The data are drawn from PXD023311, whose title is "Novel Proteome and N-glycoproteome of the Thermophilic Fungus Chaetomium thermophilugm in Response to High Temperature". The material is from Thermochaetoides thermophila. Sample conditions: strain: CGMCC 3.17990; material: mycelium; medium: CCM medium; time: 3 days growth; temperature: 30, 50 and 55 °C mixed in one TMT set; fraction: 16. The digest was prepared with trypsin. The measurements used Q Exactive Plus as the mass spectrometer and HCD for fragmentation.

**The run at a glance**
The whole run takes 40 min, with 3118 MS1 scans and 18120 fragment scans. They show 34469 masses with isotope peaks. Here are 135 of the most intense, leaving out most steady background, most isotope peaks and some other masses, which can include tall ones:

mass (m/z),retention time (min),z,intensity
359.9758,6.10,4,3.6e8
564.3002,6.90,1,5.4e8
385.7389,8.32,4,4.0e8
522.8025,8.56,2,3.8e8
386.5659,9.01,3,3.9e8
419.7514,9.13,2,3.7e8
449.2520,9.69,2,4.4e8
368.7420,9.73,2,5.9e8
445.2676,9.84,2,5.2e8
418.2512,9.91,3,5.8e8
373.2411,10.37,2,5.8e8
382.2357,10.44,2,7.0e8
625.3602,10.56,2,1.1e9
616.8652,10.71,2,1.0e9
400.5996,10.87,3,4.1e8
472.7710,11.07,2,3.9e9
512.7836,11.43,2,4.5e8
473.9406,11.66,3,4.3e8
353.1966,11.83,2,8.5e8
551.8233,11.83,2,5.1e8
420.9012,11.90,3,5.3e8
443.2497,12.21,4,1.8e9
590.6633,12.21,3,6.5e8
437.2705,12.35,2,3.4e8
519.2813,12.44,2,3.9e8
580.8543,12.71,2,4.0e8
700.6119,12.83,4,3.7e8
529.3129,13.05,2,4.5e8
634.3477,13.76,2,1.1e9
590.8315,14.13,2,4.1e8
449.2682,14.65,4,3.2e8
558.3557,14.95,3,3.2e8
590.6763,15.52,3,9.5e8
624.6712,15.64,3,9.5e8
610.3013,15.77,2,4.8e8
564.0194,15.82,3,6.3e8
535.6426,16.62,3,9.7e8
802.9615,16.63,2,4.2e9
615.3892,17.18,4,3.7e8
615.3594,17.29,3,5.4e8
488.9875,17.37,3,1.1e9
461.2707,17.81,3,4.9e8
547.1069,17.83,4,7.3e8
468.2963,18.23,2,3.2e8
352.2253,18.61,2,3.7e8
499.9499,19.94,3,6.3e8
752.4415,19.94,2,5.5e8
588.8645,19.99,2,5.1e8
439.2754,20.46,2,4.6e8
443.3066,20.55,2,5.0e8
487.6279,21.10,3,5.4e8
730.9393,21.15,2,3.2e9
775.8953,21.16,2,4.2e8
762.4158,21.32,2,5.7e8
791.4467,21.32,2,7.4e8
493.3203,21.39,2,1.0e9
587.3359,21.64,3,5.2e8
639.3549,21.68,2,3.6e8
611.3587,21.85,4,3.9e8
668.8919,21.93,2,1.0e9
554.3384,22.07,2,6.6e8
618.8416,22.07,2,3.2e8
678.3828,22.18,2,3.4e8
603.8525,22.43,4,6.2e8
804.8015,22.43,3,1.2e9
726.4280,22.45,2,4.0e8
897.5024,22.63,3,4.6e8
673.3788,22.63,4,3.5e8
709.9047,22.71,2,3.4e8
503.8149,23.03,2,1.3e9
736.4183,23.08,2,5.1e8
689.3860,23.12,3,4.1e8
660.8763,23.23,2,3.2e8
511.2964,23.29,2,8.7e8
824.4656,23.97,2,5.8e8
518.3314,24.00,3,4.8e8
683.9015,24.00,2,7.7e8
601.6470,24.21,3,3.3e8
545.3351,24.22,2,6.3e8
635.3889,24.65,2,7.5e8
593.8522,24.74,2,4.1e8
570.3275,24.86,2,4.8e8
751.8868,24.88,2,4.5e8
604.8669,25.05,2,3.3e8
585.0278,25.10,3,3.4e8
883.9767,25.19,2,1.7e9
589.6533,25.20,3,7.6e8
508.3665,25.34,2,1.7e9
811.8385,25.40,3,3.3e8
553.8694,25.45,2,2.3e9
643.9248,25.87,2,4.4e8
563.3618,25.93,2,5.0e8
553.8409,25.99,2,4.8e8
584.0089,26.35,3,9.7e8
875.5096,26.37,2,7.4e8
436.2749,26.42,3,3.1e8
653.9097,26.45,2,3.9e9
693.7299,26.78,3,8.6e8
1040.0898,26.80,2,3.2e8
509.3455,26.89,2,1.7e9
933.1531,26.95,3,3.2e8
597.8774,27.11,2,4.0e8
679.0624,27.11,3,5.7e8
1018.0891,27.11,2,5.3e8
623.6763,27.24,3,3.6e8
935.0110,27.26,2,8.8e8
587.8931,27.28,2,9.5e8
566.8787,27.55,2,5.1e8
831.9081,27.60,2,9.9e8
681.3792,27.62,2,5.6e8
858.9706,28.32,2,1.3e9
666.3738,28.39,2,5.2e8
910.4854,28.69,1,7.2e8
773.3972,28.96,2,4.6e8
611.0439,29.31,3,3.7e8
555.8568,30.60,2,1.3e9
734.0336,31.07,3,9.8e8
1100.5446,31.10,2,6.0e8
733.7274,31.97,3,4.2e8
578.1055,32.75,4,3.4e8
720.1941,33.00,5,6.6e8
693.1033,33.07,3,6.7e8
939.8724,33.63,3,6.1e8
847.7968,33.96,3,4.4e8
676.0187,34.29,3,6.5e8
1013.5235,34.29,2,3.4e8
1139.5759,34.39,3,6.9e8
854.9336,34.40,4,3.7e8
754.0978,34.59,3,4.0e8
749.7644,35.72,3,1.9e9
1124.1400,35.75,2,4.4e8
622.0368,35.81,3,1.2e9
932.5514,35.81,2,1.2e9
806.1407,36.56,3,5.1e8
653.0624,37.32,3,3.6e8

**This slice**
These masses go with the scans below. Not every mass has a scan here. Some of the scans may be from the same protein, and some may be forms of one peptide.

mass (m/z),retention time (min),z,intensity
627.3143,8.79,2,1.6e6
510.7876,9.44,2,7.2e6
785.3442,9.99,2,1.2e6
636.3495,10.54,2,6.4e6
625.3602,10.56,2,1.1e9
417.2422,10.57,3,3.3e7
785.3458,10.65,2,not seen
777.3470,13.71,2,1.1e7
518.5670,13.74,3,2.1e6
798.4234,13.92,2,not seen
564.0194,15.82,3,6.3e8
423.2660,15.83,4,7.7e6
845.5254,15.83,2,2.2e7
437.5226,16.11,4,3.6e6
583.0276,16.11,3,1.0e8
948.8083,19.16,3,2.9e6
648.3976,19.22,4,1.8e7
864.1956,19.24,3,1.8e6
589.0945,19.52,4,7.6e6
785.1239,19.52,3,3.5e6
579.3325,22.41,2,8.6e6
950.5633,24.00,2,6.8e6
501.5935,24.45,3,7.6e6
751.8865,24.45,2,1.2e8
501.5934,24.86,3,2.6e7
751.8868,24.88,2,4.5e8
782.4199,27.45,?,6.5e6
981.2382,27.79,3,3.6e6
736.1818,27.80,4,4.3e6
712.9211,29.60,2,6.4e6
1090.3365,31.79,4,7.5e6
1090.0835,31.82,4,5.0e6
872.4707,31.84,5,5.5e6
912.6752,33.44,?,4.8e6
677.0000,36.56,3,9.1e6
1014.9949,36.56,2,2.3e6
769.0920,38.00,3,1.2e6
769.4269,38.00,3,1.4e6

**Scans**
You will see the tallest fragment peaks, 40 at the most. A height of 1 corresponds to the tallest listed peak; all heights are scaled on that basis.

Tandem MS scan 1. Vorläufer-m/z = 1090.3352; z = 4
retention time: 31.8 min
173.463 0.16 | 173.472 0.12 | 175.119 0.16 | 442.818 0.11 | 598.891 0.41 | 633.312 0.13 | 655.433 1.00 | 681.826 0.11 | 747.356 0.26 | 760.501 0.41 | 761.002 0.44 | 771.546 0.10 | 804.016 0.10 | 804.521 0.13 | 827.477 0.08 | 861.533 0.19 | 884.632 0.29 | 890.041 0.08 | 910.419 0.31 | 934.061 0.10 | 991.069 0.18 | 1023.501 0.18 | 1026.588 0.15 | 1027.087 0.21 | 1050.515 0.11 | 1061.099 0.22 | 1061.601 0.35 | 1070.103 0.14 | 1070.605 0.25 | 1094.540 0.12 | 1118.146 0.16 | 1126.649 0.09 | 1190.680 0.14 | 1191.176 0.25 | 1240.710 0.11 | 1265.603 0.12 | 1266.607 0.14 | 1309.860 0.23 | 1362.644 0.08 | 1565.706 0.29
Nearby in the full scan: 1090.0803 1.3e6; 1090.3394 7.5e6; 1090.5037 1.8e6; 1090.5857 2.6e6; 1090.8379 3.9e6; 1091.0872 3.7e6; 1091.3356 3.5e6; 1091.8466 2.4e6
Possible identities:
1. (+229.16)-K(+229.16)LALPTNLPISDGSDASLQVVTIGENGNALYNC(+57.02)ANIR via the M+1 peak (confidence 95%)
Source protein: Copper acquisition factor BIM1-like domain-containing protein (CTHT_0074010, G0SI03, Chaetomium thermophilum)
Identified fragments:
y1: 175.119
y5: 633.312
y6: 747.356
y7: 910.419
y8: 1023.501
y9: 1094.540
y11: 1265.603
y14: 1565.706
b3: 771.546
b4: 884.632
b4^2: 442.818
b7^2: 598.891
b8: 1309.860
b8^2: 655.433
b10^2: 760.501
b11^2: 804.016
b12^2: 861.533
b13^2: 890.041
b15^2: 991.069
b16^2: 1026.588
b17^2: 1070.103
b18^2: 1126.649
b19^2: 1190.680
b17-H2O^2: 1061.099
b17-NH3^2: 1061.601
b10^2 isotope: 761.002
b11^2 isotope: 804.521
b16^2 isotope: 1027.087
b17^2 isotope: 1070.605
b19^2 isotope: 1191.176
y11 isotope: 1266.607

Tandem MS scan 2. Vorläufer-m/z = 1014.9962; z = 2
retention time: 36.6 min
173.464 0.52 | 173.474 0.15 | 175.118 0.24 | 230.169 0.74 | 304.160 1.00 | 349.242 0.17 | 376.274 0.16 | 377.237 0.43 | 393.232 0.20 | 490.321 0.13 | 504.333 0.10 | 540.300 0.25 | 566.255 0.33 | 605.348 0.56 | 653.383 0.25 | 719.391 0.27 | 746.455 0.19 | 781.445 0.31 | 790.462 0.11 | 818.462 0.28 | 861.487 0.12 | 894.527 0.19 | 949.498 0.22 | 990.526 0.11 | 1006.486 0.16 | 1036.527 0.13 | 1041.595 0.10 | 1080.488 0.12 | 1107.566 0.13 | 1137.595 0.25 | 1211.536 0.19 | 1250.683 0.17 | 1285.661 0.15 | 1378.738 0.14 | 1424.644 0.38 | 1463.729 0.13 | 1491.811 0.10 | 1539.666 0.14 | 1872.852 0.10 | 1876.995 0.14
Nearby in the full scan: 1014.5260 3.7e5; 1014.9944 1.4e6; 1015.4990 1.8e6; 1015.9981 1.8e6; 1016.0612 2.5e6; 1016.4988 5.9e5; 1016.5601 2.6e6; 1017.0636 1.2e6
Possible identities:
1. (+229.16)-FIDNVMSALQDFDER (confidence 99%)
Source protein: Importin N-terminal domain-containing protein (CTHT_0048920, G0SB52, Chaetomium thermophilum)
Identified fragments:
y1: 175.118
y2: 304.160
y4: 566.255
y9: 1080.488
y10: 1211.536
y12: 1424.644
y13: 1539.666
b1: 377.237
b2: 490.321
b3: 605.348
b4: 719.391
b5: 818.462
b6: 949.498
b7: 1036.527
b8: 1107.566
b11: 1463.729
a1: 349.242
a5: 790.462
parent-NH3^2: 1006.486
whole tag: 230.169

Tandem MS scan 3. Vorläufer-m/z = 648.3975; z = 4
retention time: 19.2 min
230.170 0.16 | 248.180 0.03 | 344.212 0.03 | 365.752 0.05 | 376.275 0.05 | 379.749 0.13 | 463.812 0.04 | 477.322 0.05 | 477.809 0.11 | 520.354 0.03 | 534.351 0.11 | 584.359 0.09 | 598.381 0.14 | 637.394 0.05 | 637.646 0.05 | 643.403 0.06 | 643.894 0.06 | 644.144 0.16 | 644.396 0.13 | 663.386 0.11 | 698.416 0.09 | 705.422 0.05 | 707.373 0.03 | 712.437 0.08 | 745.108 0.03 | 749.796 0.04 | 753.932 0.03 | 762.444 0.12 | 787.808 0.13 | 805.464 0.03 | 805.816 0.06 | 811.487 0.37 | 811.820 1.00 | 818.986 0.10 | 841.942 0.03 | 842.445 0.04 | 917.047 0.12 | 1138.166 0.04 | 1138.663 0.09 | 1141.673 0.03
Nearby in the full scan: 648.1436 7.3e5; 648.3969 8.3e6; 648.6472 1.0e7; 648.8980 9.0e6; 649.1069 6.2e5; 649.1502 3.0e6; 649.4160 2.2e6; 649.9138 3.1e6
Possible identities:
1. (+229.16)-NGK(+229.16)PVIQVEFK(+229.16)GETK(+229.16) (confidence 99%)
Source protein: Heat shock protein 70-like protein (CTHT_0007430, G0RYP6, Chaetomium thermophilum)
Identified fragments:
y1: 376.275
y2: 477.322
y4: 663.386
y6^2: 584.359
y8^2: 698.416
y9^2: 762.444
y10^2: 818.986
y12^2: 917.047
y14^3: 749.796
b1: 344.212
b3^2: 379.749
b5^2: 477.809
b6^2: 534.351
b7^2: 598.381
b9^2: 712.437
b11^3: 643.403
b13^3: 705.422
y9-NH3^2: 753.932
parent-H2O^4: 643.894
parent-NH3^4: 644.144
whole tag: 230.170
parent-NH3^4 isotope: 644.396

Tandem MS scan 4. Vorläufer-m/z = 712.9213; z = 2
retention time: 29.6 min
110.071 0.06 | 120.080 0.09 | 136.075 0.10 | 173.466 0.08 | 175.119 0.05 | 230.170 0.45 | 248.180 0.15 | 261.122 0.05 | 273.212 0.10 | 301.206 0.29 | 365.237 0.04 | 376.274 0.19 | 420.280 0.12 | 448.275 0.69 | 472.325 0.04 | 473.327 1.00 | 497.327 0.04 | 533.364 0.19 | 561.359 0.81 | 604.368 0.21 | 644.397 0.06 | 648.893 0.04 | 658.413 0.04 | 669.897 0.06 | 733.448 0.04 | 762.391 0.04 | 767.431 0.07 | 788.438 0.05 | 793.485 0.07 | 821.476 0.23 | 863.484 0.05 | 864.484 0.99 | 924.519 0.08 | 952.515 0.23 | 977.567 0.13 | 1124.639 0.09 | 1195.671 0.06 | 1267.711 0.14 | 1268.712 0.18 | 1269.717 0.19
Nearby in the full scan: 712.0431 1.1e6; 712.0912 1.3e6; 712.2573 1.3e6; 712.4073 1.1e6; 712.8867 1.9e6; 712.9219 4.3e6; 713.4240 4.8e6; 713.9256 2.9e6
Possible identities:
1. (+229.16)-AFLPYMPK(+229.16) (confidence 99%)
Source protein: Importin N-terminal domain-containing protein (CTHT_0048920, G0SB52, Chaetomium thermophilum)
Identified fragments:
y1: 376.274
y2: 473.327
y3: 604.368
y4: 767.431
y5: 864.484
y6: 977.567
y7: 1124.639
b1: 301.206
b2: 448.275
b3: 561.359
b4: 658.413
b5: 821.476
b6: 952.515
a1: 273.212
a2: 420.280
a3: 533.364
a5: 793.485
a6: 924.519
internal PY: 261.122
imm(F): 120.080
imm(Y): 136.075
whole tag: 230.170

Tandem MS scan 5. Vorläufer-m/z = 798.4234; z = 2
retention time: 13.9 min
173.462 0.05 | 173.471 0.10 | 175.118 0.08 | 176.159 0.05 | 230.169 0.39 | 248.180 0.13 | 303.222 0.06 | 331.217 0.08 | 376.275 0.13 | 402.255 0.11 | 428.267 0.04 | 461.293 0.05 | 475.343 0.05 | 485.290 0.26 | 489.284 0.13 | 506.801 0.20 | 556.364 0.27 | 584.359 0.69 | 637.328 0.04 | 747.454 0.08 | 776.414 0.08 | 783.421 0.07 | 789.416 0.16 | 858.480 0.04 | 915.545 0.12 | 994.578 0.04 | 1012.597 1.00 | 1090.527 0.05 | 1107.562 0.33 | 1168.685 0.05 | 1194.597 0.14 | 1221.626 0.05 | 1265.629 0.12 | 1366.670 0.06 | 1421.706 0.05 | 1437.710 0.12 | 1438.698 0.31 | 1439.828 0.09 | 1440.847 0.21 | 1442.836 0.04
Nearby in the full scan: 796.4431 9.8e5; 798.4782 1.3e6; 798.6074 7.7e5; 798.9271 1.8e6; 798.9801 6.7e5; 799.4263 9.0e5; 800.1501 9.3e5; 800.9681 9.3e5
Possible identities:
1. (+229.16)-TASPSSSSSSLLSR (confidence 90%)
Source protein: Carboxylesterase family protein (CTHT_0002340, G0RZB2, Chaetomium thermophilum)
Identified fragments:
y1: 175.118
y11: 1107.562
y12: 1194.597
y13: 1265.629
b1: 331.217
b2: 402.255
b3: 489.284
b11: 1221.626
b13: 1421.706
b10-H2O: 1090.527
a1: 303.222
a3: 461.293
parent-H2O^2: 789.416
whole tag: 230.169

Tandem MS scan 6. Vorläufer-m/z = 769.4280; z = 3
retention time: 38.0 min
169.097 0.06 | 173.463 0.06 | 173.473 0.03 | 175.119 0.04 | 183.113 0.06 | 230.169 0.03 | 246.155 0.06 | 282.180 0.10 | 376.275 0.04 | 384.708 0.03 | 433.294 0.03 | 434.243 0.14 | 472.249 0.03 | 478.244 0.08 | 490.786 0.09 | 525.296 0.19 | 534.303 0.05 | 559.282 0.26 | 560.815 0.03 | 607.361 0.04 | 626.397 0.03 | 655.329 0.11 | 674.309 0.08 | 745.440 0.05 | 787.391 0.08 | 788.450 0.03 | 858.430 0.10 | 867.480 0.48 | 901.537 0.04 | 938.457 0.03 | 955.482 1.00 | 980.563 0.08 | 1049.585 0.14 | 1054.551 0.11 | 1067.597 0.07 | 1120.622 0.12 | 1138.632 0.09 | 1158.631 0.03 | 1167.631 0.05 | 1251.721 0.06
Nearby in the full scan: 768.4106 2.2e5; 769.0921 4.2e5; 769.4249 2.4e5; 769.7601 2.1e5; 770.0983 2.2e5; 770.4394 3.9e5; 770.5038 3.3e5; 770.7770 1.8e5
Possible identities:
1. (+229.16)-FYDIVLSALVPALDSPEAR via the M+1 peak (confidence 99%)
Source protein: Importin N-terminal domain-containing protein (CTHT_0048920, G0SB52, Chaetomium thermophilum)
Identified fragments:
y1: 175.119
y2: 246.155
y4: 472.249
y5: 559.282
y6: 674.309
y7: 787.391
y8: 858.430
y9: 955.482
y9^2: 478.244
y10: 1054.551
y11: 1167.631
b3: 655.329
b5: 867.480
b6: 980.563
b7: 1067.597
b8: 1138.632
b9: 1251.721
y9-NH3: 938.457
b7-H2O: 1049.585
b8-H2O: 1120.622
internal PA: 169.097
internal PAL: 282.180
whole tag: 230.169

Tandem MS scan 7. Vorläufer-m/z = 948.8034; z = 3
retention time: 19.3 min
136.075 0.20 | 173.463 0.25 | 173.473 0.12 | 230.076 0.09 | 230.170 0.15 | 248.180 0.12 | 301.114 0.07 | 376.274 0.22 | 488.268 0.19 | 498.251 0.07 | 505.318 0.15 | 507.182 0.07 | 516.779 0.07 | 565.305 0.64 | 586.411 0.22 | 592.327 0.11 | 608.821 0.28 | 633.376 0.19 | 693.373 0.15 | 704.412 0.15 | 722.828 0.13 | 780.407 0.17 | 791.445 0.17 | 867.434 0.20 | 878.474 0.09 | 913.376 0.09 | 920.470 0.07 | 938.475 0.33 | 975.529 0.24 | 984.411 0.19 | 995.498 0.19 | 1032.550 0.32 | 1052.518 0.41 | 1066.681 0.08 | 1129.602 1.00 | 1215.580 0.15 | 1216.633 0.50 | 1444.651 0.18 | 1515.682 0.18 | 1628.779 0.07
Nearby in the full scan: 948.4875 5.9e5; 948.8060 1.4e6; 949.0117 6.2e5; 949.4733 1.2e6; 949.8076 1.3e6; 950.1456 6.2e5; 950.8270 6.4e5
Possible identities:
1. (+229.16)-AGSFTSSAGGYNDAISPGPSSAQEK(+229.16) (confidence 99%)
Source protein: Mso1 N-terminal domain-containing protein (CTHT_0061660, G0SFD5, Chaetomium thermophilum)
Identified fragments:
y1: 376.274
y2: 505.318
y3: 633.376
y4: 704.412
y5: 791.445
y6: 878.474
y7: 975.529
y7^2: 488.268
y8: 1032.550
y8^2: 516.779
y9: 1129.602
y9^2: 565.305
y10: 1216.633
y10^2: 608.821
b4: 592.327
b5: 693.373
b6: 780.407
b7: 867.434
b8: 938.475
b9: 995.498
b10: 1052.518
b11: 1215.580
b13: 1444.651
b14: 1515.682
b15: 1628.779
b8-H2O: 920.470
internal ND: 230.076
internal NDA: 301.114
imm(Y): 136.075
whole tag: 230.170

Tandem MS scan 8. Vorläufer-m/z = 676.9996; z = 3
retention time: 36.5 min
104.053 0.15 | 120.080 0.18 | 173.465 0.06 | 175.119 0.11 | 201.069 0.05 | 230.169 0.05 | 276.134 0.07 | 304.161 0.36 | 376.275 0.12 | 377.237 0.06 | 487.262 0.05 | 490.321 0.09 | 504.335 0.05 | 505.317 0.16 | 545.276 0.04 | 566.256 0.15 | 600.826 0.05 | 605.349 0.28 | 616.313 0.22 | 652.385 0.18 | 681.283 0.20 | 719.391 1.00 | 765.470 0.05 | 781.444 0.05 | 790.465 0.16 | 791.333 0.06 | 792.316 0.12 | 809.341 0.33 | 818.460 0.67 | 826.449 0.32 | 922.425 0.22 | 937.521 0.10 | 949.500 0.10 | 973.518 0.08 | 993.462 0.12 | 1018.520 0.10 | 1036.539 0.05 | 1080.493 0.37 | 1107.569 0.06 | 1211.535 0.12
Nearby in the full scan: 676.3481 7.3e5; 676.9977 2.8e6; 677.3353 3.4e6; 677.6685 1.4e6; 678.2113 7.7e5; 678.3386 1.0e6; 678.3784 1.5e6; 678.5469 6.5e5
Same neutral mass as scan 2, in a different charge state and at about the same time. Recurring here: that scan's b6, b7, b8, y1, y2, y4, y9 and y10.
Possible identities:
1. (+229.16)-FIDNVMSALQDFDER (confidence 99%)
Source protein: Importin N-terminal domain-containing protein (CTHT_0048920, G0SB52, Chaetomium thermophilum)
Identified fragments:
y1: 175.119
y2: 304.161
y4: 566.256
y5: 681.283
y6: 809.341
y7: 922.425
y8: 993.462
y9: 1080.493
y10: 1211.535
b1: 377.237
b2: 490.321
b3: 605.349
b4: 719.391
b5: 818.460
b6: 949.500
b7: 1036.539
b8: 1107.569
y6-H2O: 791.333
y6-NH3: 792.316
b7-H2O: 1018.520
a5: 790.465
imm(M): 104.053
imm(F): 120.080
whole tag: 230.169

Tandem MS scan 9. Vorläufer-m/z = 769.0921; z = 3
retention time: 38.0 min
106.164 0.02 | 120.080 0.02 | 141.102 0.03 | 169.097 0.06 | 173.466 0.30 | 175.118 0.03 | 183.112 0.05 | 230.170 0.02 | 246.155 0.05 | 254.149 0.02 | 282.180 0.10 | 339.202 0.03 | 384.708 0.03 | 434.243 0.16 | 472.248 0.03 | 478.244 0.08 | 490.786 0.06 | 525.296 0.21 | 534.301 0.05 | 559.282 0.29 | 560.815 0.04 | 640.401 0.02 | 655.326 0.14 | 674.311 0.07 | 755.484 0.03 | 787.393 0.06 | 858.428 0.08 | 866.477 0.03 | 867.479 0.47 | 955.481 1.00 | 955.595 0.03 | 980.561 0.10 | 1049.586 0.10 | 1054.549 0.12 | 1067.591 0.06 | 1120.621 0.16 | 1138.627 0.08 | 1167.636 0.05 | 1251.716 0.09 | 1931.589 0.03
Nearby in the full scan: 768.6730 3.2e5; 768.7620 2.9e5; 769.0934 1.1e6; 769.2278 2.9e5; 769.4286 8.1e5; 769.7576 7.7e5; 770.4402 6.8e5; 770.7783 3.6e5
Possible identities:
1. (+229.16)-FYDIVLSALVPALDSPEAR (confidence 99%)
Source protein: Importin N-terminal domain-containing protein (CTHT_0048920, G0SB52, Chaetomium thermophilum)
Identified fragments:
y1: 175.118
y2: 246.155
y4: 472.248
y5: 559.282
y6: 674.311
y7: 787.393
y8: 858.428
y9: 955.481
y9^2: 478.244
y10: 1054.549
y11: 1167.636
b3: 655.326
b5: 867.479
b6: 980.561
b7: 1067.591
b8: 1138.627
b9: 1251.716
b7-H2O: 1049.586
b8-H2O: 1120.621
internal PA-CO: 141.102
internal PA: 169.097
internal PAL: 282.180
imm(F): 120.080
whole tag: 230.170

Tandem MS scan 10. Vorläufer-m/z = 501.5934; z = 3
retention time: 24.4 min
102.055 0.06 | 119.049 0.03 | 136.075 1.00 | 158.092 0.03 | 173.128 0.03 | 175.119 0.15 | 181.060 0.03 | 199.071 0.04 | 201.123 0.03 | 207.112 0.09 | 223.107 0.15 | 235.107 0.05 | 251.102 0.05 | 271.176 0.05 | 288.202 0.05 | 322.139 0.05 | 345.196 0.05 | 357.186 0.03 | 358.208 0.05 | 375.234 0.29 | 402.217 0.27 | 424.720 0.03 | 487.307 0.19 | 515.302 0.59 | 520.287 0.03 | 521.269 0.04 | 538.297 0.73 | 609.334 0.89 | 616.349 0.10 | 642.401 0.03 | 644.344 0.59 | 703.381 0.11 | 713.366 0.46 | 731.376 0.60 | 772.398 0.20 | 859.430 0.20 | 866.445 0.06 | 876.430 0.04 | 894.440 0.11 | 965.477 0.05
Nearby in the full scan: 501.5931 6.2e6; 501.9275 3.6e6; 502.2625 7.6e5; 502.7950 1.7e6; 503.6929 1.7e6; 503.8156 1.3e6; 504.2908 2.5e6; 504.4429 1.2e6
Possible identities:
1. (+229.16)-N(+0.98)GLESYAYSLR (confidence 99%)
Source protein: Heat shock protein 70-like protein (CTHT_0007430, G0RYP6, Chaetomium thermophilum)
Identified fragments:
y1: 175.119
y2: 288.202
y3: 375.234
y4: 538.297
y5: 609.334
y6: 772.398
y7: 859.430
b1: 345.196
b2: 402.217
b3: 515.302
b4: 644.344
b5: 731.376
b6: 894.440
b7: 965.477
y1-NH3: 158.092
y2-NH3: 271.176
y3-NH3: 358.208
y4-H2O: 520.287
y4-NH3: 521.269
b5-H2O: 713.366
b6-H2O: 876.430
a3: 487.307
a4: 616.349
a5: 703.381
a6: 866.445
internal SL-CO: 173.128
internal SL: 201.123
internal YA-CO: 207.112
internal SY-CO: 223.107
internal YA: 235.107
internal SY: 251.102
internal SYA: 322.139
imm(E): 102.055
imm(Y): 136.075

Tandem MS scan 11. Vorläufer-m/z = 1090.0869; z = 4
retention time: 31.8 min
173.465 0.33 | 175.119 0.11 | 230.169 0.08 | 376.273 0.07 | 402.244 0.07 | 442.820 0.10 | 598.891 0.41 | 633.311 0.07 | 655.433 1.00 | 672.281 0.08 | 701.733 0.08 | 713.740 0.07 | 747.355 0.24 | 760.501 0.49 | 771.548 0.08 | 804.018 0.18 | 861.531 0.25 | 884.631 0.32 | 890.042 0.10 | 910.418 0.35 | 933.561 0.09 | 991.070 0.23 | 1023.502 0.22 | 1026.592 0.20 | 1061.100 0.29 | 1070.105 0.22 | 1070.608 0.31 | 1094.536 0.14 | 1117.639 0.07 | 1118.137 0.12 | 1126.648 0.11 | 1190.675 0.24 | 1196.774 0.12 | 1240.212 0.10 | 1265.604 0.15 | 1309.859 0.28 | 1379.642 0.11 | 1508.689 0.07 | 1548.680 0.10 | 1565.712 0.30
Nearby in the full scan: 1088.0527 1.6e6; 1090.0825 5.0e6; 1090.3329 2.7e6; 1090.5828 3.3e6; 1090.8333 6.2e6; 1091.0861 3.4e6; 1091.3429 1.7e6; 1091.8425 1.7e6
Possible identities:
1. (+229.16)-K(+229.16)LALPTNLPISDGSDASLQVVTIGENGNALYNC(+57.02)ANIR (confidence 99%)
Source protein: Copper acquisition factor BIM1-like domain-containing protein (CTHT_0074010, G0SI03, Chaetomium thermophilum)
Identified fragments:
y1: 175.119
y3: 402.244
y5: 633.311
y6: 747.355
y7: 910.418
y8: 1023.502
y9: 1094.536
y11: 1265.604
y12: 1379.642
y13: 1508.689
y14: 1565.712
b3: 771.548
b4: 884.631
b4^2: 442.820
b7: 1196.774
b7^2: 598.891
b8: 1309.859
b8^2: 655.433
b10^2: 760.501
b11^2: 804.018
b12^2: 861.531
b13^2: 890.042
b14^2: 933.561
b15^2: 991.070
b16^2: 1026.592
b17^2: 1070.105
b18^2: 1126.648
b19^2: 1190.675
b20^2: 1240.212
y14-NH3: 1548.680
b17-H2O^2: 1061.100
b18-H2O^2: 1117.639
b18-NH3^2: 1118.137
whole tag: 230.169
b17^2 isotope: 1070.608

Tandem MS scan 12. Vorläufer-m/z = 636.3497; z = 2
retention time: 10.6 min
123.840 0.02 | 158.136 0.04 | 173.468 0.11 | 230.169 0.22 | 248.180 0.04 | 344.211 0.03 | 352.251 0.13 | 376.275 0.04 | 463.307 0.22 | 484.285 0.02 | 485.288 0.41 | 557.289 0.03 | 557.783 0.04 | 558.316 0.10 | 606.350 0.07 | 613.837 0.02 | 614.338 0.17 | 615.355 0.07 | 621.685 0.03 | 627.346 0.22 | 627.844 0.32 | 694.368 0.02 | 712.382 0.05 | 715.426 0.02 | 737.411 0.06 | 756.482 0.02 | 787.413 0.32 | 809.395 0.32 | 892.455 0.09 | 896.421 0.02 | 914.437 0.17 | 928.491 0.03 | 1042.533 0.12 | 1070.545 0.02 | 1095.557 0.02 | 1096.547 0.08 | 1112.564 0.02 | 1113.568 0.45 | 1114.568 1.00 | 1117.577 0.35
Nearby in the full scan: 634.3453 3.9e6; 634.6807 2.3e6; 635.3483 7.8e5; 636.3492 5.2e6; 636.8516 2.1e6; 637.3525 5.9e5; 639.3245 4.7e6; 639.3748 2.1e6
Possible identities:
1. (+229.16)-NTLNDSK(+229.16) and a sodium ion in place of a proton (+21.982 Da), position not fixed by the fragments (confidence 90%)
Source protein: Heat shock protein 70-like protein (CTHT_0007430, G0RYP6, Chaetomium thermophilum)
Identified fragments:
y1: 376.275
y2: 463.307
y6: 928.491
b1: 344.211
b5: 809.395
b6: 896.421
parent-H2O^2: 627.346
whole tag: 230.169
parent-H2O^2 isotope: 627.844

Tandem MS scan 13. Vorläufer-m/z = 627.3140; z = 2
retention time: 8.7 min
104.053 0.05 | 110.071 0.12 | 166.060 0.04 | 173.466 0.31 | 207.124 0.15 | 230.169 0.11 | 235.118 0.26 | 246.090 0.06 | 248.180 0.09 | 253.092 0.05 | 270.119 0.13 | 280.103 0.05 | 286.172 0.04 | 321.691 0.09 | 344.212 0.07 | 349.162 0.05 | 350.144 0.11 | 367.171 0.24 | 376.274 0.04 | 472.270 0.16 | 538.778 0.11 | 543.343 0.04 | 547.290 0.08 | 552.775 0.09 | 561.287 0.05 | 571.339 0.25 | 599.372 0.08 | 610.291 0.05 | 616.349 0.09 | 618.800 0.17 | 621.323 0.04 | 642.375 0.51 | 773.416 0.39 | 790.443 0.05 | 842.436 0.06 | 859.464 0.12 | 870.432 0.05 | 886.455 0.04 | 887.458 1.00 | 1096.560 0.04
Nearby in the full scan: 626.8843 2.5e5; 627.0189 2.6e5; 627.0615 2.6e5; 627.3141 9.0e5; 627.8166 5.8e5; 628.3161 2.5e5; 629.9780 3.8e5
Possible identities:
1. (+229.16)-NQVAMNPHN (confidence 99%)
Source protein: Heat shock protein 70-like protein (CTHT_0007430, G0RYP6, Chaetomium thermophilum)
Identified fragments:
y2: 270.119
y3: 367.171
b1: 344.212
b2: 472.270
b3: 571.339
b4: 642.375
b5: 773.416
b6: 887.458
b8^2: 561.287
y2-NH3: 253.092
y3-H2O: 349.162
y3-NH3: 350.144
b6-NH3: 870.432
b8-NH3^2: 552.775
a3: 543.343
a6: 859.464
parent-NH3^2: 618.800
internal PH-CO: 207.124
internal PH: 235.118
internal MN: 246.090
imm(M): 104.053
imm(H): 110.071
whole tag: 230.169

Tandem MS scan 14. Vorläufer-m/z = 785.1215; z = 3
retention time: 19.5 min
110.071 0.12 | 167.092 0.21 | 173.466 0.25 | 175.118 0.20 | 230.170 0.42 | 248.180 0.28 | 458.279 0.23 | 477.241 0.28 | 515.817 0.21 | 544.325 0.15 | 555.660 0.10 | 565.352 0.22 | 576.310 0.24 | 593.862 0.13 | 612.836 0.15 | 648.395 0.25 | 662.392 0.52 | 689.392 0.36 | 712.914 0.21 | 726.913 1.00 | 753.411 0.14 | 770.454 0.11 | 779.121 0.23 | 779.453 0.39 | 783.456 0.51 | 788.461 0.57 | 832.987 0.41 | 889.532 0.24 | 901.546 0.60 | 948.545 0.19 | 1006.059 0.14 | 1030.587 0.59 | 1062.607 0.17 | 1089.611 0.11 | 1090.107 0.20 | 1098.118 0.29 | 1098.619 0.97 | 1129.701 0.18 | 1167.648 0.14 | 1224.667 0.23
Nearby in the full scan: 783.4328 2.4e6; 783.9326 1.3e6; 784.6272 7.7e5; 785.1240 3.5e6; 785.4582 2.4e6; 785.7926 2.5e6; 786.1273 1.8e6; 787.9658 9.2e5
Possible identities:
1. (+229.16)-IDK(+229.16)SQVH(+57.02)EIVLVGGSTR (confidence 90%)
Source protein: Heat shock protein 70-like protein (CTHT_0007430, G0RYP6, Chaetomium thermophilum)
Identified fragments:
y1: 175.118
y5: 477.241
y6: 576.310
y7: 689.392
y8: 788.461
y9: 901.546
y10: 1030.587
y11: 1224.667
y11^2: 612.836
y15^2: 948.545
y16^2: 1006.059
b2: 458.279
b5^2: 515.817
b6: 1129.701
b6^2: 565.352
b7^2: 662.392
b8^2: 726.913
b9^2: 783.456
b10^2: 832.987
b11^2: 889.532
y8-H2O: 770.454
parent-H2O^3: 779.121
parent-NH3^3: 779.453
imm(H): 110.071
whole tag: 230.170

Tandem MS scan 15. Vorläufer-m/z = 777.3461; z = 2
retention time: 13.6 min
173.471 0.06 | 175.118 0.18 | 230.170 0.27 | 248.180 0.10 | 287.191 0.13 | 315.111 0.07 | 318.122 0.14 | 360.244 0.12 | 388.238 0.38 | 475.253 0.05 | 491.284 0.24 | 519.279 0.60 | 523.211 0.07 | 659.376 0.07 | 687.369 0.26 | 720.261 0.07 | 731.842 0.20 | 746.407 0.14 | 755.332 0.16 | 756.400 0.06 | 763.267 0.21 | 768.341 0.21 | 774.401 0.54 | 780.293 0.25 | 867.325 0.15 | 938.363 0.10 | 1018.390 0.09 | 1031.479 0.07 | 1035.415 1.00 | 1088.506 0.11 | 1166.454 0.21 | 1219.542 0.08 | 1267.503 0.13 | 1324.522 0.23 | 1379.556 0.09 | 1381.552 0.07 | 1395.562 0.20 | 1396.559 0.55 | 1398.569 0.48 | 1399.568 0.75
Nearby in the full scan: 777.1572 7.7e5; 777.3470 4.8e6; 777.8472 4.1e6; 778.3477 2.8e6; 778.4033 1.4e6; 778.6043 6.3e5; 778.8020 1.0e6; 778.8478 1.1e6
Possible identities:
1. (+229.16)-GTMPASPC(+57.02)GMC(+57.02)R (confidence 99%)
Source protein: Cytidine deaminase (CTHT_0057810, G0SCN0, Chaetomium thermophilum)
Identified fragments:
y1: 175.118
y4: 523.211
y6: 780.293
y7: 867.325
y8: 938.363
y9: 1035.415
y10: 1166.454
y11: 1267.503
b1: 287.191
b2: 388.238
b3: 519.279
b5: 687.369
b6: 774.401
b8: 1031.479
b9: 1088.506
b10: 1219.542
y2-NH3: 318.122
y6-NH3: 763.267
y9-NH3: 1018.390
a2: 360.244
a3: 491.284
a5: 659.376
a6: 746.407
parent-H2O^2: 768.341
internal PC(+57.02)G: 315.111
whole tag: 230.170

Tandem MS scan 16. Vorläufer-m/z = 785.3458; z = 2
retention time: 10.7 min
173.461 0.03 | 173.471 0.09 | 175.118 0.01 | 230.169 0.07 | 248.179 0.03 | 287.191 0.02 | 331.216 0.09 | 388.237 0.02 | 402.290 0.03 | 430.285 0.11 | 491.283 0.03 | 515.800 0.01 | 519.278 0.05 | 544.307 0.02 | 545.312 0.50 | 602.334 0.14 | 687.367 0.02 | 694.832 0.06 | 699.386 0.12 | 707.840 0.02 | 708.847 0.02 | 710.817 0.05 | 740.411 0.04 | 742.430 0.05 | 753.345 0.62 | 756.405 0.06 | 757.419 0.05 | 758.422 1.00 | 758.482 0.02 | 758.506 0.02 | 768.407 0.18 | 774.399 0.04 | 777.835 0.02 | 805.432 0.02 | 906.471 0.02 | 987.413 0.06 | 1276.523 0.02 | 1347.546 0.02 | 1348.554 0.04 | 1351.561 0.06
Against scan 15, the neutral mass is about 16.00 Da heavier. Shared peaks include that scan's b1, b2, b3, b5, b6 and y1.
Possible identities:
1. (+229.16)-GTMPASPC(+57.02)GM(+15.99)C(+57.02)R (confidence 90%)
Source protein: Cytidine deaminase (CTHT_0057810, G0SCN0, Chaetomium thermophilum)
Identified fragments:
y1: 175.118
b1: 287.191
b2: 388.237
b3: 519.278
b5: 687.367
b6: 774.399
y9-CH4SO: 987.413
a3: 491.283
parent-CH4SO^2: 753.345
whole tag: 230.169

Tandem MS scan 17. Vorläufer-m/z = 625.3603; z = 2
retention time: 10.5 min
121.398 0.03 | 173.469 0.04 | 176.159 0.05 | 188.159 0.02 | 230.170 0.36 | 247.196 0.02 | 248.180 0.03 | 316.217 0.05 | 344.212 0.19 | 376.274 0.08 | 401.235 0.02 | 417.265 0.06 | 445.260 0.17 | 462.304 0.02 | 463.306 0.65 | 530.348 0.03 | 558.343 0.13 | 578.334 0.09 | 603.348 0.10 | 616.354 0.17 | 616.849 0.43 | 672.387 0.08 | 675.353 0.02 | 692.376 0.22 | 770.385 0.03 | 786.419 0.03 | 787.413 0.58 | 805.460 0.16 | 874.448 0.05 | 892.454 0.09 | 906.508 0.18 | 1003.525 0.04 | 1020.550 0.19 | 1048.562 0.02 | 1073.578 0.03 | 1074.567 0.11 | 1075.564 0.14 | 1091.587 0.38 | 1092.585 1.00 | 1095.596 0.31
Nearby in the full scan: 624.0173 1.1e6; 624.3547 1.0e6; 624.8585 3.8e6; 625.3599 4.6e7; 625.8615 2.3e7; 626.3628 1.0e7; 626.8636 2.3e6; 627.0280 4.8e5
Against scan 12, this peptide measures about 21.98 Da lighter. Recurring here: scan 12's b1, y1 and y2. Moved by the same mass: that scan's b5 to 787.413, b6 to 874.448, y6 to 906.508.
Possible identities:
1. (+229.16)-NTLNDSK(+229.16) (confidence 99%)
Source protein: Heat shock protein 70-like protein (CTHT_0007430, G0RYP6, Chaetomium thermophilum)
Identified fragments:
y1: 376.274
y2: 463.306
y3: 578.334
y4: 692.376
y5: 805.460
y6: 906.508
b1: 344.212
b2: 445.260
b3: 558.343
b4: 672.387
b5: 787.413
b6: 874.448
y4-NH3: 675.353
b5-NH3: 770.385
a1: 316.217
a2: 417.265
a3: 530.348
parent-H2O^2: 616.354
parent-NH3^2: 616.849
whole tag: 230.170

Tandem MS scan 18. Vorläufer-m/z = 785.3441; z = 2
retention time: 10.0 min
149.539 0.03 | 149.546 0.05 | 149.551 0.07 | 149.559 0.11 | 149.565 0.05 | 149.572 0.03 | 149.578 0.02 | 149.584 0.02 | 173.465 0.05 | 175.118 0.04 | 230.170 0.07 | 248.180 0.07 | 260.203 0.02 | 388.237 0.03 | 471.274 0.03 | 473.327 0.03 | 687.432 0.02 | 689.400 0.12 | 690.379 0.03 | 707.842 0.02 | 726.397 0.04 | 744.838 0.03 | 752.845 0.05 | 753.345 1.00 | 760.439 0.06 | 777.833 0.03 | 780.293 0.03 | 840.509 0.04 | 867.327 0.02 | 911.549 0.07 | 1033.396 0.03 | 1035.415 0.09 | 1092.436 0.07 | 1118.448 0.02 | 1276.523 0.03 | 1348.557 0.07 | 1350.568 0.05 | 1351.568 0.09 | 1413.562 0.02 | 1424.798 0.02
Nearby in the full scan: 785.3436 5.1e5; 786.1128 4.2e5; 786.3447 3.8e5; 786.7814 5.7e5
Relative to scan 15, the neutral mass is about 16.00 Da heavier. Shared peaks include that scan's b2, y1, y6, y7 and y9.
Possible identities:
1. (+229.16)-GTM(+15.99)PASPC(+57.02)GMC(+57.02)R (confidence 90%)
Source protein: Cytidine deaminase (CTHT_0057810, G0SCN0, Chaetomium thermophilum)
Identified fragments:
y1: 175.118
y6: 780.293
y7: 867.327
y9: 1035.415
b2: 388.237
y10-CH4SO: 1118.448
b3-CH4SO: 471.274
b6-CH4SO: 726.397
parent-CH4SO^2: 753.345
whole tag: 230.170

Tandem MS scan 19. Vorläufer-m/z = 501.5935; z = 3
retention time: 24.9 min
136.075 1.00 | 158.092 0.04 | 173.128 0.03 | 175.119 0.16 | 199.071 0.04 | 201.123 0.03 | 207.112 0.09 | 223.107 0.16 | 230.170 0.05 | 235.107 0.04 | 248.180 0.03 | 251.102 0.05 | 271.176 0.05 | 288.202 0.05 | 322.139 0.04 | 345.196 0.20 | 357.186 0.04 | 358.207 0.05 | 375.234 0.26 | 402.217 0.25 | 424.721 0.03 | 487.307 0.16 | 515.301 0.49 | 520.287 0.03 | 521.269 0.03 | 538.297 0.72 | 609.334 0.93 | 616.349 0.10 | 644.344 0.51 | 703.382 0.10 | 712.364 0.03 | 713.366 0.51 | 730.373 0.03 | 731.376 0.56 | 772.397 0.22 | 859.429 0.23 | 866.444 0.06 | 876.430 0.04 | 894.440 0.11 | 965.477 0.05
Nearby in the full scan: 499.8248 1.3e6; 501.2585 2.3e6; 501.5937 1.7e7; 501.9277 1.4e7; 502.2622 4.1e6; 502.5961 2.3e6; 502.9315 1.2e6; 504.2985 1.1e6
The same precursor as scan 10. The peaks in common include that scan's b7, y1, y2, y3, y4, y5, y6 and y7.
Possible identities:
1. (+229.16)-N(+0.98)GLESYAYSLR (confidence 99%)
Source protein: Heat shock protein 70-like protein (CTHT_0007430, G0RYP6, Chaetomium thermophilum)
Identified fragments:
y1: 175.119
y2: 288.202
y3: 375.234
y4: 538.297
y5: 609.334
y6: 772.397
y7: 859.429
b1: 345.196
b2: 402.217
b3: 515.301
b4: 644.344
b5: 731.376
b6: 894.440
b7: 965.477
y1-NH3: 158.092
y2-NH3: 271.176
y3-NH3: 358.207
y4-H2O: 520.287
y4-NH3: 521.269
b5-H2O: 713.366
b6-H2O: 876.430
a3: 487.307
a4: 616.349
a5: 703.382
a6: 866.444
internal SL-CO: 173.128
internal SL: 201.123
internal YA-CO: 207.112
internal SY-CO: 223.107
internal YA: 235.107
internal SY: 251.102
internal SYA: 322.139
imm(Y): 136.075
whole tag: 230.170

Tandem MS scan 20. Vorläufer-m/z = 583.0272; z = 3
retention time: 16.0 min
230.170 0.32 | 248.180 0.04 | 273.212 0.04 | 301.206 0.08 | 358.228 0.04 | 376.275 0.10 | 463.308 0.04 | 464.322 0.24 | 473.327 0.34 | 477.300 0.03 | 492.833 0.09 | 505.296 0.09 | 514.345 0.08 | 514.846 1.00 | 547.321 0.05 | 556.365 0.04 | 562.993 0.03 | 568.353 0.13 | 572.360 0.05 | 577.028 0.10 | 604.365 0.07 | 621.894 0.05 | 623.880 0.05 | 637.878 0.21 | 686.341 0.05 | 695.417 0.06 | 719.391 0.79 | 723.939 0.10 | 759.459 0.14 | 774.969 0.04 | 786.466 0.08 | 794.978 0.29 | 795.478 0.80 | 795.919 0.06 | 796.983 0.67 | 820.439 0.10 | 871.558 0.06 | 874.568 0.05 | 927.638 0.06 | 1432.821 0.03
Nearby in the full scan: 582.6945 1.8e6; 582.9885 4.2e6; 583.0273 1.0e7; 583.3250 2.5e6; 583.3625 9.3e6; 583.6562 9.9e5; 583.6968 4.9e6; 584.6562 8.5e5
Possible identities:
1. (+229.16)-AGFVDTPK(+229.16)PK(+229.16) (confidence 99%)
Source protein: Mitochondrial pyruvate carrier (CTHT_0072990, G0SHQ4, Chaetomium thermophilum)
Identified fragments:
y1: 376.275
y2: 473.327
y4: 927.638
y4^2: 464.322
y5^2: 514.846
y6^2: 572.360
y7^2: 621.894
y9^2: 723.939
b1: 301.206
b2: 358.228
b3: 505.296
b4: 604.365
b5: 719.391
b6: 820.439
b8^2: 637.878
a1: 273.212
a3: 477.300
parent-H2O^3: 577.028
internal TPK(+229.16): 556.365
whole tag: 230.170

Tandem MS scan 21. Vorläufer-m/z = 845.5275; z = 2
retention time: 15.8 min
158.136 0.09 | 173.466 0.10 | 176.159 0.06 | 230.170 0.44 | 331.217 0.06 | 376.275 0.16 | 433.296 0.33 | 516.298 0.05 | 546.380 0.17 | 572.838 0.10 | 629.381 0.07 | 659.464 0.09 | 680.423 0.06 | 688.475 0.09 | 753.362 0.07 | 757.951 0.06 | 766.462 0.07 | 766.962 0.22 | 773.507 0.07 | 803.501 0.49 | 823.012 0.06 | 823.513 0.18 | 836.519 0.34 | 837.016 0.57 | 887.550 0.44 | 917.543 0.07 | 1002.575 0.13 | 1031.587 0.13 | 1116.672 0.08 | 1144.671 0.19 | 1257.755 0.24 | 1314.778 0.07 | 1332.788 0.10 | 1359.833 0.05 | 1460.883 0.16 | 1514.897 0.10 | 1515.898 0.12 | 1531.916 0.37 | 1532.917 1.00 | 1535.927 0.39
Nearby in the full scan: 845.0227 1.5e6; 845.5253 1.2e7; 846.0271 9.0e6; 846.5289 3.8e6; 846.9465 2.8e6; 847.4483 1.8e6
Possible identities:
1. (+229.16)-TK(+229.16)DNNLLGK(+229.16) (confidence 99%)
Source protein: Heat shock protein 70-like protein (CTHT_0007430, G0RYP6, Chaetomium thermophilum)
Identified fragments:
y1: 376.275
y2: 433.296
y3: 546.380
y4: 659.464
y5: 773.507
y6: 887.550
y7: 1002.575
y8: 1359.833
y8^2: 680.423
b1: 331.217
b2: 688.475
b3: 803.501
b4: 917.543
b5: 1031.587
b5^2: 516.298
b6: 1144.671
b6^2: 572.838
b7: 1257.755
b7^2: 629.381
b8: 1314.778
a6: 1116.672
parent-H2O^2: 836.519
parent-NH3^2: 837.016
whole tag: 230.170

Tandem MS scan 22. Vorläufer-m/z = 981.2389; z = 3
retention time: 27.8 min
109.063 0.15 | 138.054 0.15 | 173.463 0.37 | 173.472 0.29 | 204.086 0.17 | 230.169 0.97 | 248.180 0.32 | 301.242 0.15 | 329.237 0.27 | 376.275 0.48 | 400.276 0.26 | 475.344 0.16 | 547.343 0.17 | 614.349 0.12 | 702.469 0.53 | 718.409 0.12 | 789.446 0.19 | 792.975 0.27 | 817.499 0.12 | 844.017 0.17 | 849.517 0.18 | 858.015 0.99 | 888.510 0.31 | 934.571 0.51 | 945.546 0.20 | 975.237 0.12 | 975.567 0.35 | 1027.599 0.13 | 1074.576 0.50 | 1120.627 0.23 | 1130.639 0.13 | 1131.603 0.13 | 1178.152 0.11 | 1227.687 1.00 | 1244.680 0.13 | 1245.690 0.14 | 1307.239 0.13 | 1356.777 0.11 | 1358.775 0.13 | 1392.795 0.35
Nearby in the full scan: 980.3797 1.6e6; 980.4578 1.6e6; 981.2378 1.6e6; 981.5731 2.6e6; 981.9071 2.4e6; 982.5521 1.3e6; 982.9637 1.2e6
Possible identities:
1. (+229.16)-VAFGNAVAN(+0.98)GILK(+229.16)PGQQDGGIVK(+229.16) (confidence 99%)
Source protein: Cytidine deaminase (CTHT_0057810, G0SCN0, Chaetomium thermophilum)
Identified fragments:
y1: 376.275
y2: 475.344
y5: 702.469
y6: 817.499
y7: 945.546
y9: 1130.639
y10: 1227.687
y10^2: 614.349
y11^2: 792.975
y12^2: 849.517
y14^2: 934.571
y16^2: 1027.599
y22^2: 1307.239
b1: 329.237
b2: 400.276
b3: 547.343
b5: 718.409
b6: 789.446
b7: 888.510
b9: 1074.576
b10: 1131.603
b11: 1244.680
b13^2: 858.015
b18^2: 1120.627
a1: 301.242
parent-H2O^3: 975.237
parent-NH3^3: 975.567
whole tag: 230.169
b11 isotope: 1245.690

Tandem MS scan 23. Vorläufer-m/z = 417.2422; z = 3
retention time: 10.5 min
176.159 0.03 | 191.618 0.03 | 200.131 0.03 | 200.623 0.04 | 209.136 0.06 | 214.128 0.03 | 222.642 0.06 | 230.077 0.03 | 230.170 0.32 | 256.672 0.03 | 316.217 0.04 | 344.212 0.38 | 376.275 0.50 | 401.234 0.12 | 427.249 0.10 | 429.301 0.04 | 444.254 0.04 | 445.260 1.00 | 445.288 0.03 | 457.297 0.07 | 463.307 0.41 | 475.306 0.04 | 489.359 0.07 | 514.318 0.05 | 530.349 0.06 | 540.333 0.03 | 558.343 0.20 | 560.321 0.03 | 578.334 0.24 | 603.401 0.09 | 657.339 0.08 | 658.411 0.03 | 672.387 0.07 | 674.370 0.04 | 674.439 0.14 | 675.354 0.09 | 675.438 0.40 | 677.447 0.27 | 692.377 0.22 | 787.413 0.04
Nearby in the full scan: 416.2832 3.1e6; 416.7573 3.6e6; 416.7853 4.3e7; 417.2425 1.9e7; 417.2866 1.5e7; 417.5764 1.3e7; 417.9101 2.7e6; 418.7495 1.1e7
Same neutral mass as scan 17, at another charge and at about the same time. Shared peaks include scan 17's b2, b3, b4, b5, y1, y2, y3 and y4.
Possible identities:
1. (+229.16)-NTLNDSK(+229.16) (confidence 99%)
Source protein: Heat shock protein 70-like protein (CTHT_0007430, G0RYP6, Chaetomium thermophilum)
Identified fragments:
y1: 376.275
y2: 463.307
y3: 578.334
y4: 692.377
b1: 344.212
b2: 445.260
b3: 558.343
b4: 672.387
b5: 787.413
y3-H2O: 560.321
y4-H2O: 674.370
y4-NH3: 675.354
b2-H2O: 427.249
b3-H2O: 540.333
a1: 316.217
a3: 530.349
internal ND: 230.077
whole tag: 230.170

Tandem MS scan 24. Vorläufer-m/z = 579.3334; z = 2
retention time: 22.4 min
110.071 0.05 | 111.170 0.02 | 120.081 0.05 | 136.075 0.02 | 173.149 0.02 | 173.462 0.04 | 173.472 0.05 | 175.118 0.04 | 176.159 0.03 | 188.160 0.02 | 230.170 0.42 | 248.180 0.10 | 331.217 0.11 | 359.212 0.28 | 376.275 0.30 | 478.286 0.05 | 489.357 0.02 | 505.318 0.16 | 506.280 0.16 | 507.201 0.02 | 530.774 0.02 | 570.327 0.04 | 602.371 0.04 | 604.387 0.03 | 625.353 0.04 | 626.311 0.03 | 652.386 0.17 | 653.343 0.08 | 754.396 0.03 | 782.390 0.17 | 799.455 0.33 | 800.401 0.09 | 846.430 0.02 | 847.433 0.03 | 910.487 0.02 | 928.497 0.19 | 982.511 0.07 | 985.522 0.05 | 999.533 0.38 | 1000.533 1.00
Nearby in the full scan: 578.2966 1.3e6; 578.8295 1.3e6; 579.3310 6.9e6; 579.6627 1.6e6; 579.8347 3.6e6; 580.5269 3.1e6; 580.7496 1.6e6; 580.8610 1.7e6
Possible identities: unidentified

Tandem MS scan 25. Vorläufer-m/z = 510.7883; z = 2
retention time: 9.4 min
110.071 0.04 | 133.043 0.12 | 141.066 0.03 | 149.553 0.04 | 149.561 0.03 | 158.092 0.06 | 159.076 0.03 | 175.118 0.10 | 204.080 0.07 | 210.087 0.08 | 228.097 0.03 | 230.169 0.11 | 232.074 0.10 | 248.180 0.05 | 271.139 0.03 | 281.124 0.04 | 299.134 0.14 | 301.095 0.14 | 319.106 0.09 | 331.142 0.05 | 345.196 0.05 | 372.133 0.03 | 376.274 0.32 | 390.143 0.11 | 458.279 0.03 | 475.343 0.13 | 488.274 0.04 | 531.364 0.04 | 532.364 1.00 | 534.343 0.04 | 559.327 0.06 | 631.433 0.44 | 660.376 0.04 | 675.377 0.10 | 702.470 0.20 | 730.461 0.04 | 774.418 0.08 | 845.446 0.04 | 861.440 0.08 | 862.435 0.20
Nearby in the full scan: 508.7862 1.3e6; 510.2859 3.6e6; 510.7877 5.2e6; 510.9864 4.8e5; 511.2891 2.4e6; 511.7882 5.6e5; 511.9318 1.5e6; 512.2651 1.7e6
Possible identities:
1. (+229.16)-DLTTNAR via the M+1 peak (confidence 75%)
2. something else (confidence 25%)
Source protein: Heat shock protein 70-like protein (CTHT_0007430, G0RYP6, Chaetomium thermophilum), if the peptide is right
Identified fragments:
y1: 175.118
y6: 675.377
b1: 345.196
b2: 458.279
b3: 559.327
b4: 660.376
b5: 774.418
b6: 845.446
y1-NH3: 158.092
whole tag: 230.169

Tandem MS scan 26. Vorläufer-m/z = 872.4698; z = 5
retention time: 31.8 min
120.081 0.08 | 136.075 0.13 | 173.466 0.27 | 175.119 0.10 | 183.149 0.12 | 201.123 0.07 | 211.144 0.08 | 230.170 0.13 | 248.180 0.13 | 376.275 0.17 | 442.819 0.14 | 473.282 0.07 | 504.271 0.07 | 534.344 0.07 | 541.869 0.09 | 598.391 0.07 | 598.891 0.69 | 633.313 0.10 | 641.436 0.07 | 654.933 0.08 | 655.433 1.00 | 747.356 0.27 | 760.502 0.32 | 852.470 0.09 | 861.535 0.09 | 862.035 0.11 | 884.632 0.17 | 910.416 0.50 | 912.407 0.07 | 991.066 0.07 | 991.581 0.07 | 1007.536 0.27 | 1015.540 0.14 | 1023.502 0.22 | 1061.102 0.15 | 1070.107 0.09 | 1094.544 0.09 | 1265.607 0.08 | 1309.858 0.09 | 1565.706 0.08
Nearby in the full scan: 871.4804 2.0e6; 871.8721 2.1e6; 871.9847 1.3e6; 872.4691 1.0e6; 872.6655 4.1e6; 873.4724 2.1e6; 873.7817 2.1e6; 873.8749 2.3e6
Possible identities:
1. (+229.16)-K(+229.16)LALPTNLPISDGSDASLQVVTIGENGNALYNC(+57.02)ANIR via the M+1 peak (confidence 85%)
2. something else (confidence 15%)
Source protein: Copper acquisition factor BIM1-like domain-containing protein (CTHT_0074010, G0SI03, Chaetomium thermophilum)
Identified fragments:
y1: 175.119
y4: 473.282
y5: 633.313
y6: 747.356
y7: 910.416
y8: 1023.502
y9: 1094.544
y11: 1265.607
y14: 1565.706
b4: 884.632
b4^2: 442.819
b6^2: 541.869
b7^2: 598.891
b8: 1309.858
b8^2: 655.433
b10^2: 760.502
b12^2: 861.535
b15^2: 991.066
b17^2: 1070.107
b17-H2O^2: 1061.102
internal LP-CO: 183.149
internal IS: 201.123
internal LP: 211.144
imm(Y): 136.075
whole tag: 230.170
b12^2 isotope: 862.035

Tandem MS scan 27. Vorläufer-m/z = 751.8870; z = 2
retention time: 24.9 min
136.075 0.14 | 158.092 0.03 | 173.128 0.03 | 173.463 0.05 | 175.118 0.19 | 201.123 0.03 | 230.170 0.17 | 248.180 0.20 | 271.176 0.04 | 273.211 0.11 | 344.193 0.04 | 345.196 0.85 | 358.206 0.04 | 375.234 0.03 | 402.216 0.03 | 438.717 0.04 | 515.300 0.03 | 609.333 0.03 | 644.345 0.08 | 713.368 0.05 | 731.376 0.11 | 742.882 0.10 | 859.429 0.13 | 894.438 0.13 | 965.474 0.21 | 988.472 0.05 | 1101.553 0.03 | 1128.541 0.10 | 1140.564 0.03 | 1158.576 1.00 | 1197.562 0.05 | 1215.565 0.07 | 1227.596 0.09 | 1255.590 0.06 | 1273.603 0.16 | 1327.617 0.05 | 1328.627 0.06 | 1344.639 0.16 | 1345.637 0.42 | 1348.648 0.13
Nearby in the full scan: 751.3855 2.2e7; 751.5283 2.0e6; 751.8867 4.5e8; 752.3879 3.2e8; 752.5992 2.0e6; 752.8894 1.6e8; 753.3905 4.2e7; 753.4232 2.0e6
The same neutral mass as scan 19, in a different charge state and at about the same time. Recurring here: that scan's b4, b5, b6, b7, y1, y3, y5 and y7.
Possible identities:
1. (+229.16)-N(+0.98)GLESYAYSLR (confidence 99%)
Source protein: Heat shock protein 70-like protein (CTHT_0007430, G0RYP6, Chaetomium thermophilum)
Identified fragments:
y1: 175.118
y3: 375.234
y5: 609.333
y7: 859.429
y8: 988.472
y9: 1101.553
y10: 1158.576
b1: 345.196
b2: 402.216
b3: 515.300
b4: 644.345
b5: 731.376
b6: 894.438
b7: 965.474
b8: 1128.541
b9: 1215.565
y1-NH3: 158.092
y2-NH3: 271.176
y3-NH3: 358.206
y10-H2O: 1140.564
b5-H2O: 713.368
b9-H2O: 1197.562
parent-H2O^2: 742.882
internal SL-CO: 173.128
internal SL: 201.123
imm(Y): 136.075
whole tag: 230.170

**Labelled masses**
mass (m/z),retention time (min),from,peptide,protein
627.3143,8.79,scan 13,(+229.16)-NQVAMNPHN,Heat shock protein 70-like protein (G0RYP6)
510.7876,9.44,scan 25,(+229.16)-DLTTNAR via the M+1 peak (uncertain),"Heat shock protein 70-like protein (G0RYP6), if the peptide is right"
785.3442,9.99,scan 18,(+229.16)-GTM(+15.99)PASPC(+57.02)GMC(+57.02)R,Cytidine deaminase (G0SCN0)
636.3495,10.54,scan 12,"(+229.16)-NTLNDSK(+229.16) and a sodium ion in place of a proton (+21.982 Da), position not fixed by the fragments",Heat shock protein 70-like protein (G0RYP6)
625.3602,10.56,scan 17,(+229.16)-NTLNDSK(+229.16),Heat shock protein 70-like protein (G0RYP6)
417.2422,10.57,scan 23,(+229.16)-NTLNDSK(+229.16),Heat shock protein 70-like protein (G0RYP6)
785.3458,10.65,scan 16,(+229.16)-GTMPASPC(+57.02)GM(+15.99)C(+57.02)R,Cytidine deaminase (G0SCN0)
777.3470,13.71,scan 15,(+229.16)-GTMPASPC(+57.02)GMC(+57.02)R,Cytidine deaminase (G0SCN0)
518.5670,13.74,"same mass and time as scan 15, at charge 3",(+229.16)-GTMPASPC(+57.02)GMC(+57.02)R,Cytidine deaminase (G0SCN0)
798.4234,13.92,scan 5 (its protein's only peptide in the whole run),(+229.16)-TASPSSSSSSLLSR,Carboxylesterase family protein (G0RZB2) (rests on one peptide)
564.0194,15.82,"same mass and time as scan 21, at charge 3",(+229.16)-TK(+229.16)DNNLLGK(+229.16),Heat shock protein 70-like protein (G0RYP6)
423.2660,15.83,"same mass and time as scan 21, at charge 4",(+229.16)-TK(+229.16)DNNLLGK(+229.16),Heat shock protein 70-like protein (G0RYP6)
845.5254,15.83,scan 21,(+229.16)-TK(+229.16)DNNLLGK(+229.16),Heat shock protein 70-like protein (G0RYP6)
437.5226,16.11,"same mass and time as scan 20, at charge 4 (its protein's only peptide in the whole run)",(+229.16)-AGFVDTPK(+229.16)PK(+229.16),Mitochondrial pyruvate carrier (G0SHQ4) (rests on one peptide)
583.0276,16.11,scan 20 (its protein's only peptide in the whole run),(+229.16)-AGFVDTPK(+229.16)PK(+229.16),Mitochondrial pyruvate carrier (G0SHQ4) (rests on one peptide)
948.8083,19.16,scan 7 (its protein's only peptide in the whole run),(+229.16)-AGSFTSSAGGYNDAISPGPSSAQEK(+229.16),Mso1 N-terminal domain-containing protein (G0SFD5) (rests on one peptide)
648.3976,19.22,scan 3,(+229.16)-NGK(+229.16)PVIQVEFK(+229.16)GETK(+229.16),Heat shock protein 70-like protein (G0RYP6)
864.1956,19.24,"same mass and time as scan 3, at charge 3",(+229.16)-NGK(+229.16)PVIQVEFK(+229.16)GETK(+229.16),Heat shock protein 70-like protein (G0RYP6)
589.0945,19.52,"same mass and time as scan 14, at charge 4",(+229.16)-IDK(+229.16)SQVH(+57.02)EIVLVGGSTR,Heat shock protein 70-like protein (G0RYP6)
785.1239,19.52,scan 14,(+229.16)-IDK(+229.16)SQVH(+57.02)EIVLVGGSTR,Heat shock protein 70-like protein (G0RYP6)
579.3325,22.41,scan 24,unassigned,-
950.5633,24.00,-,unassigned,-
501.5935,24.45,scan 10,(+229.16)-N(+0.98)GLESYAYSLR,Heat shock protein 70-like protein (G0RYP6)
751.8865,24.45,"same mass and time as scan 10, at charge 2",(+229.16)-N(+0.98)GLESYAYSLR,Heat shock protein 70-like protein (G0RYP6)
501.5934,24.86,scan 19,(+229.16)-N(+0.98)GLESYAYSLR,Heat shock protein 70-like protein (G0RYP6)
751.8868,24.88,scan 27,(+229.16)-N(+0.98)GLESYAYSLR,Heat shock protein 70-like protein (G0RYP6)
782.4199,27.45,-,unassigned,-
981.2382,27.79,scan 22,(+229.16)-VAFGNAVAN(+0.98)GILK(+229.16)PGQQDGGIVK(+229.16),Cytidine deaminase (G0SCN0)
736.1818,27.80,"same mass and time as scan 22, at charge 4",(+229.16)-VAFGNAVAN(+0.98)GILK(+229.16)PGQQDGGIVK(+229.16),Cytidine deaminase (G0SCN0)
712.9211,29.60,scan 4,(+229.16)-AFLPYMPK(+229.16),Importin N-terminal domain-containing protein (G0SB52)
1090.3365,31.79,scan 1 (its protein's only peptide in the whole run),(+229.16)-K(+229.16)LALPTNLPISDGSDASLQVVTIGENGNALYNC(+57.02)ANIR via the M+1 peak,Copper acquisition factor BIM1-like domain-containing protein (G0SI03) (rests on one peptide)
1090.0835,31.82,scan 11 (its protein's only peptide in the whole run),(+229.16)-K(+229.16)LALPTNLPISDGSDASLQVVTIGENGNALYNC(+57.02)ANIR,Copper acquisition factor BIM1-like domain-containing protein (G0SI03) (rests on one peptide)
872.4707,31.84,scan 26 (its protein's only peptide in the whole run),(+229.16)-K(+229.16)LALPTNLPISDGSDASLQVVTIGENGNALYNC(+57.02)ANIR via the M+1 peak,Copper acquisition factor BIM1-like domain-containing protein (G0SI03) (rests on one peptide)
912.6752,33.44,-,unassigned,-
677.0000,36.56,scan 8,(+229.16)-FIDNVMSALQDFDER,Importin N-terminal domain-containing protein (G0SB52)
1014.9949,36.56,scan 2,(+229.16)-FIDNVMSALQDFDER,Importin N-terminal domain-containing protein (G0SB52)
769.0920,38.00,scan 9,(+229.16)-FYDIVLSALVPALDSPEAR,Importin N-terminal domain-containing protein (G0SB52)
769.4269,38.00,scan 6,(+229.16)-FYDIVLSALVPALDSPEAR via the M+1 peak,Importin N-terminal domain-containing protein (G0SB52)

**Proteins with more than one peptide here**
- Scans 2, 4, 6, 8 and 9: 3 peptides of Importin N-terminal domain-containing protein (CTHT_0048920, G0SB52, Chaetomium thermophilum). These scans cover residues 449-467, 618-625 and 797-811 of its 1114 residues.
- Scans 3, 10, 12, 13, 14, 17, 19, 21, 23 and 27: 6 peptides of Heat shock protein 70-like protein (CTHT_0007430, G0RYP6, Chaetomium thermophilum). These scans cover residues 55-63, 96-110, 324-340, 449-457 and 539-556 of its 649 residues. Scan 25 may belong here too.
- Scans 15, 16, 18 and 22: 2 peptides of Cytidine deaminase (CTHT_0057810, G0SCN0, Chaetomium thermophilum). These scans cover residues 88-110 and 125-136 of its 183 residues.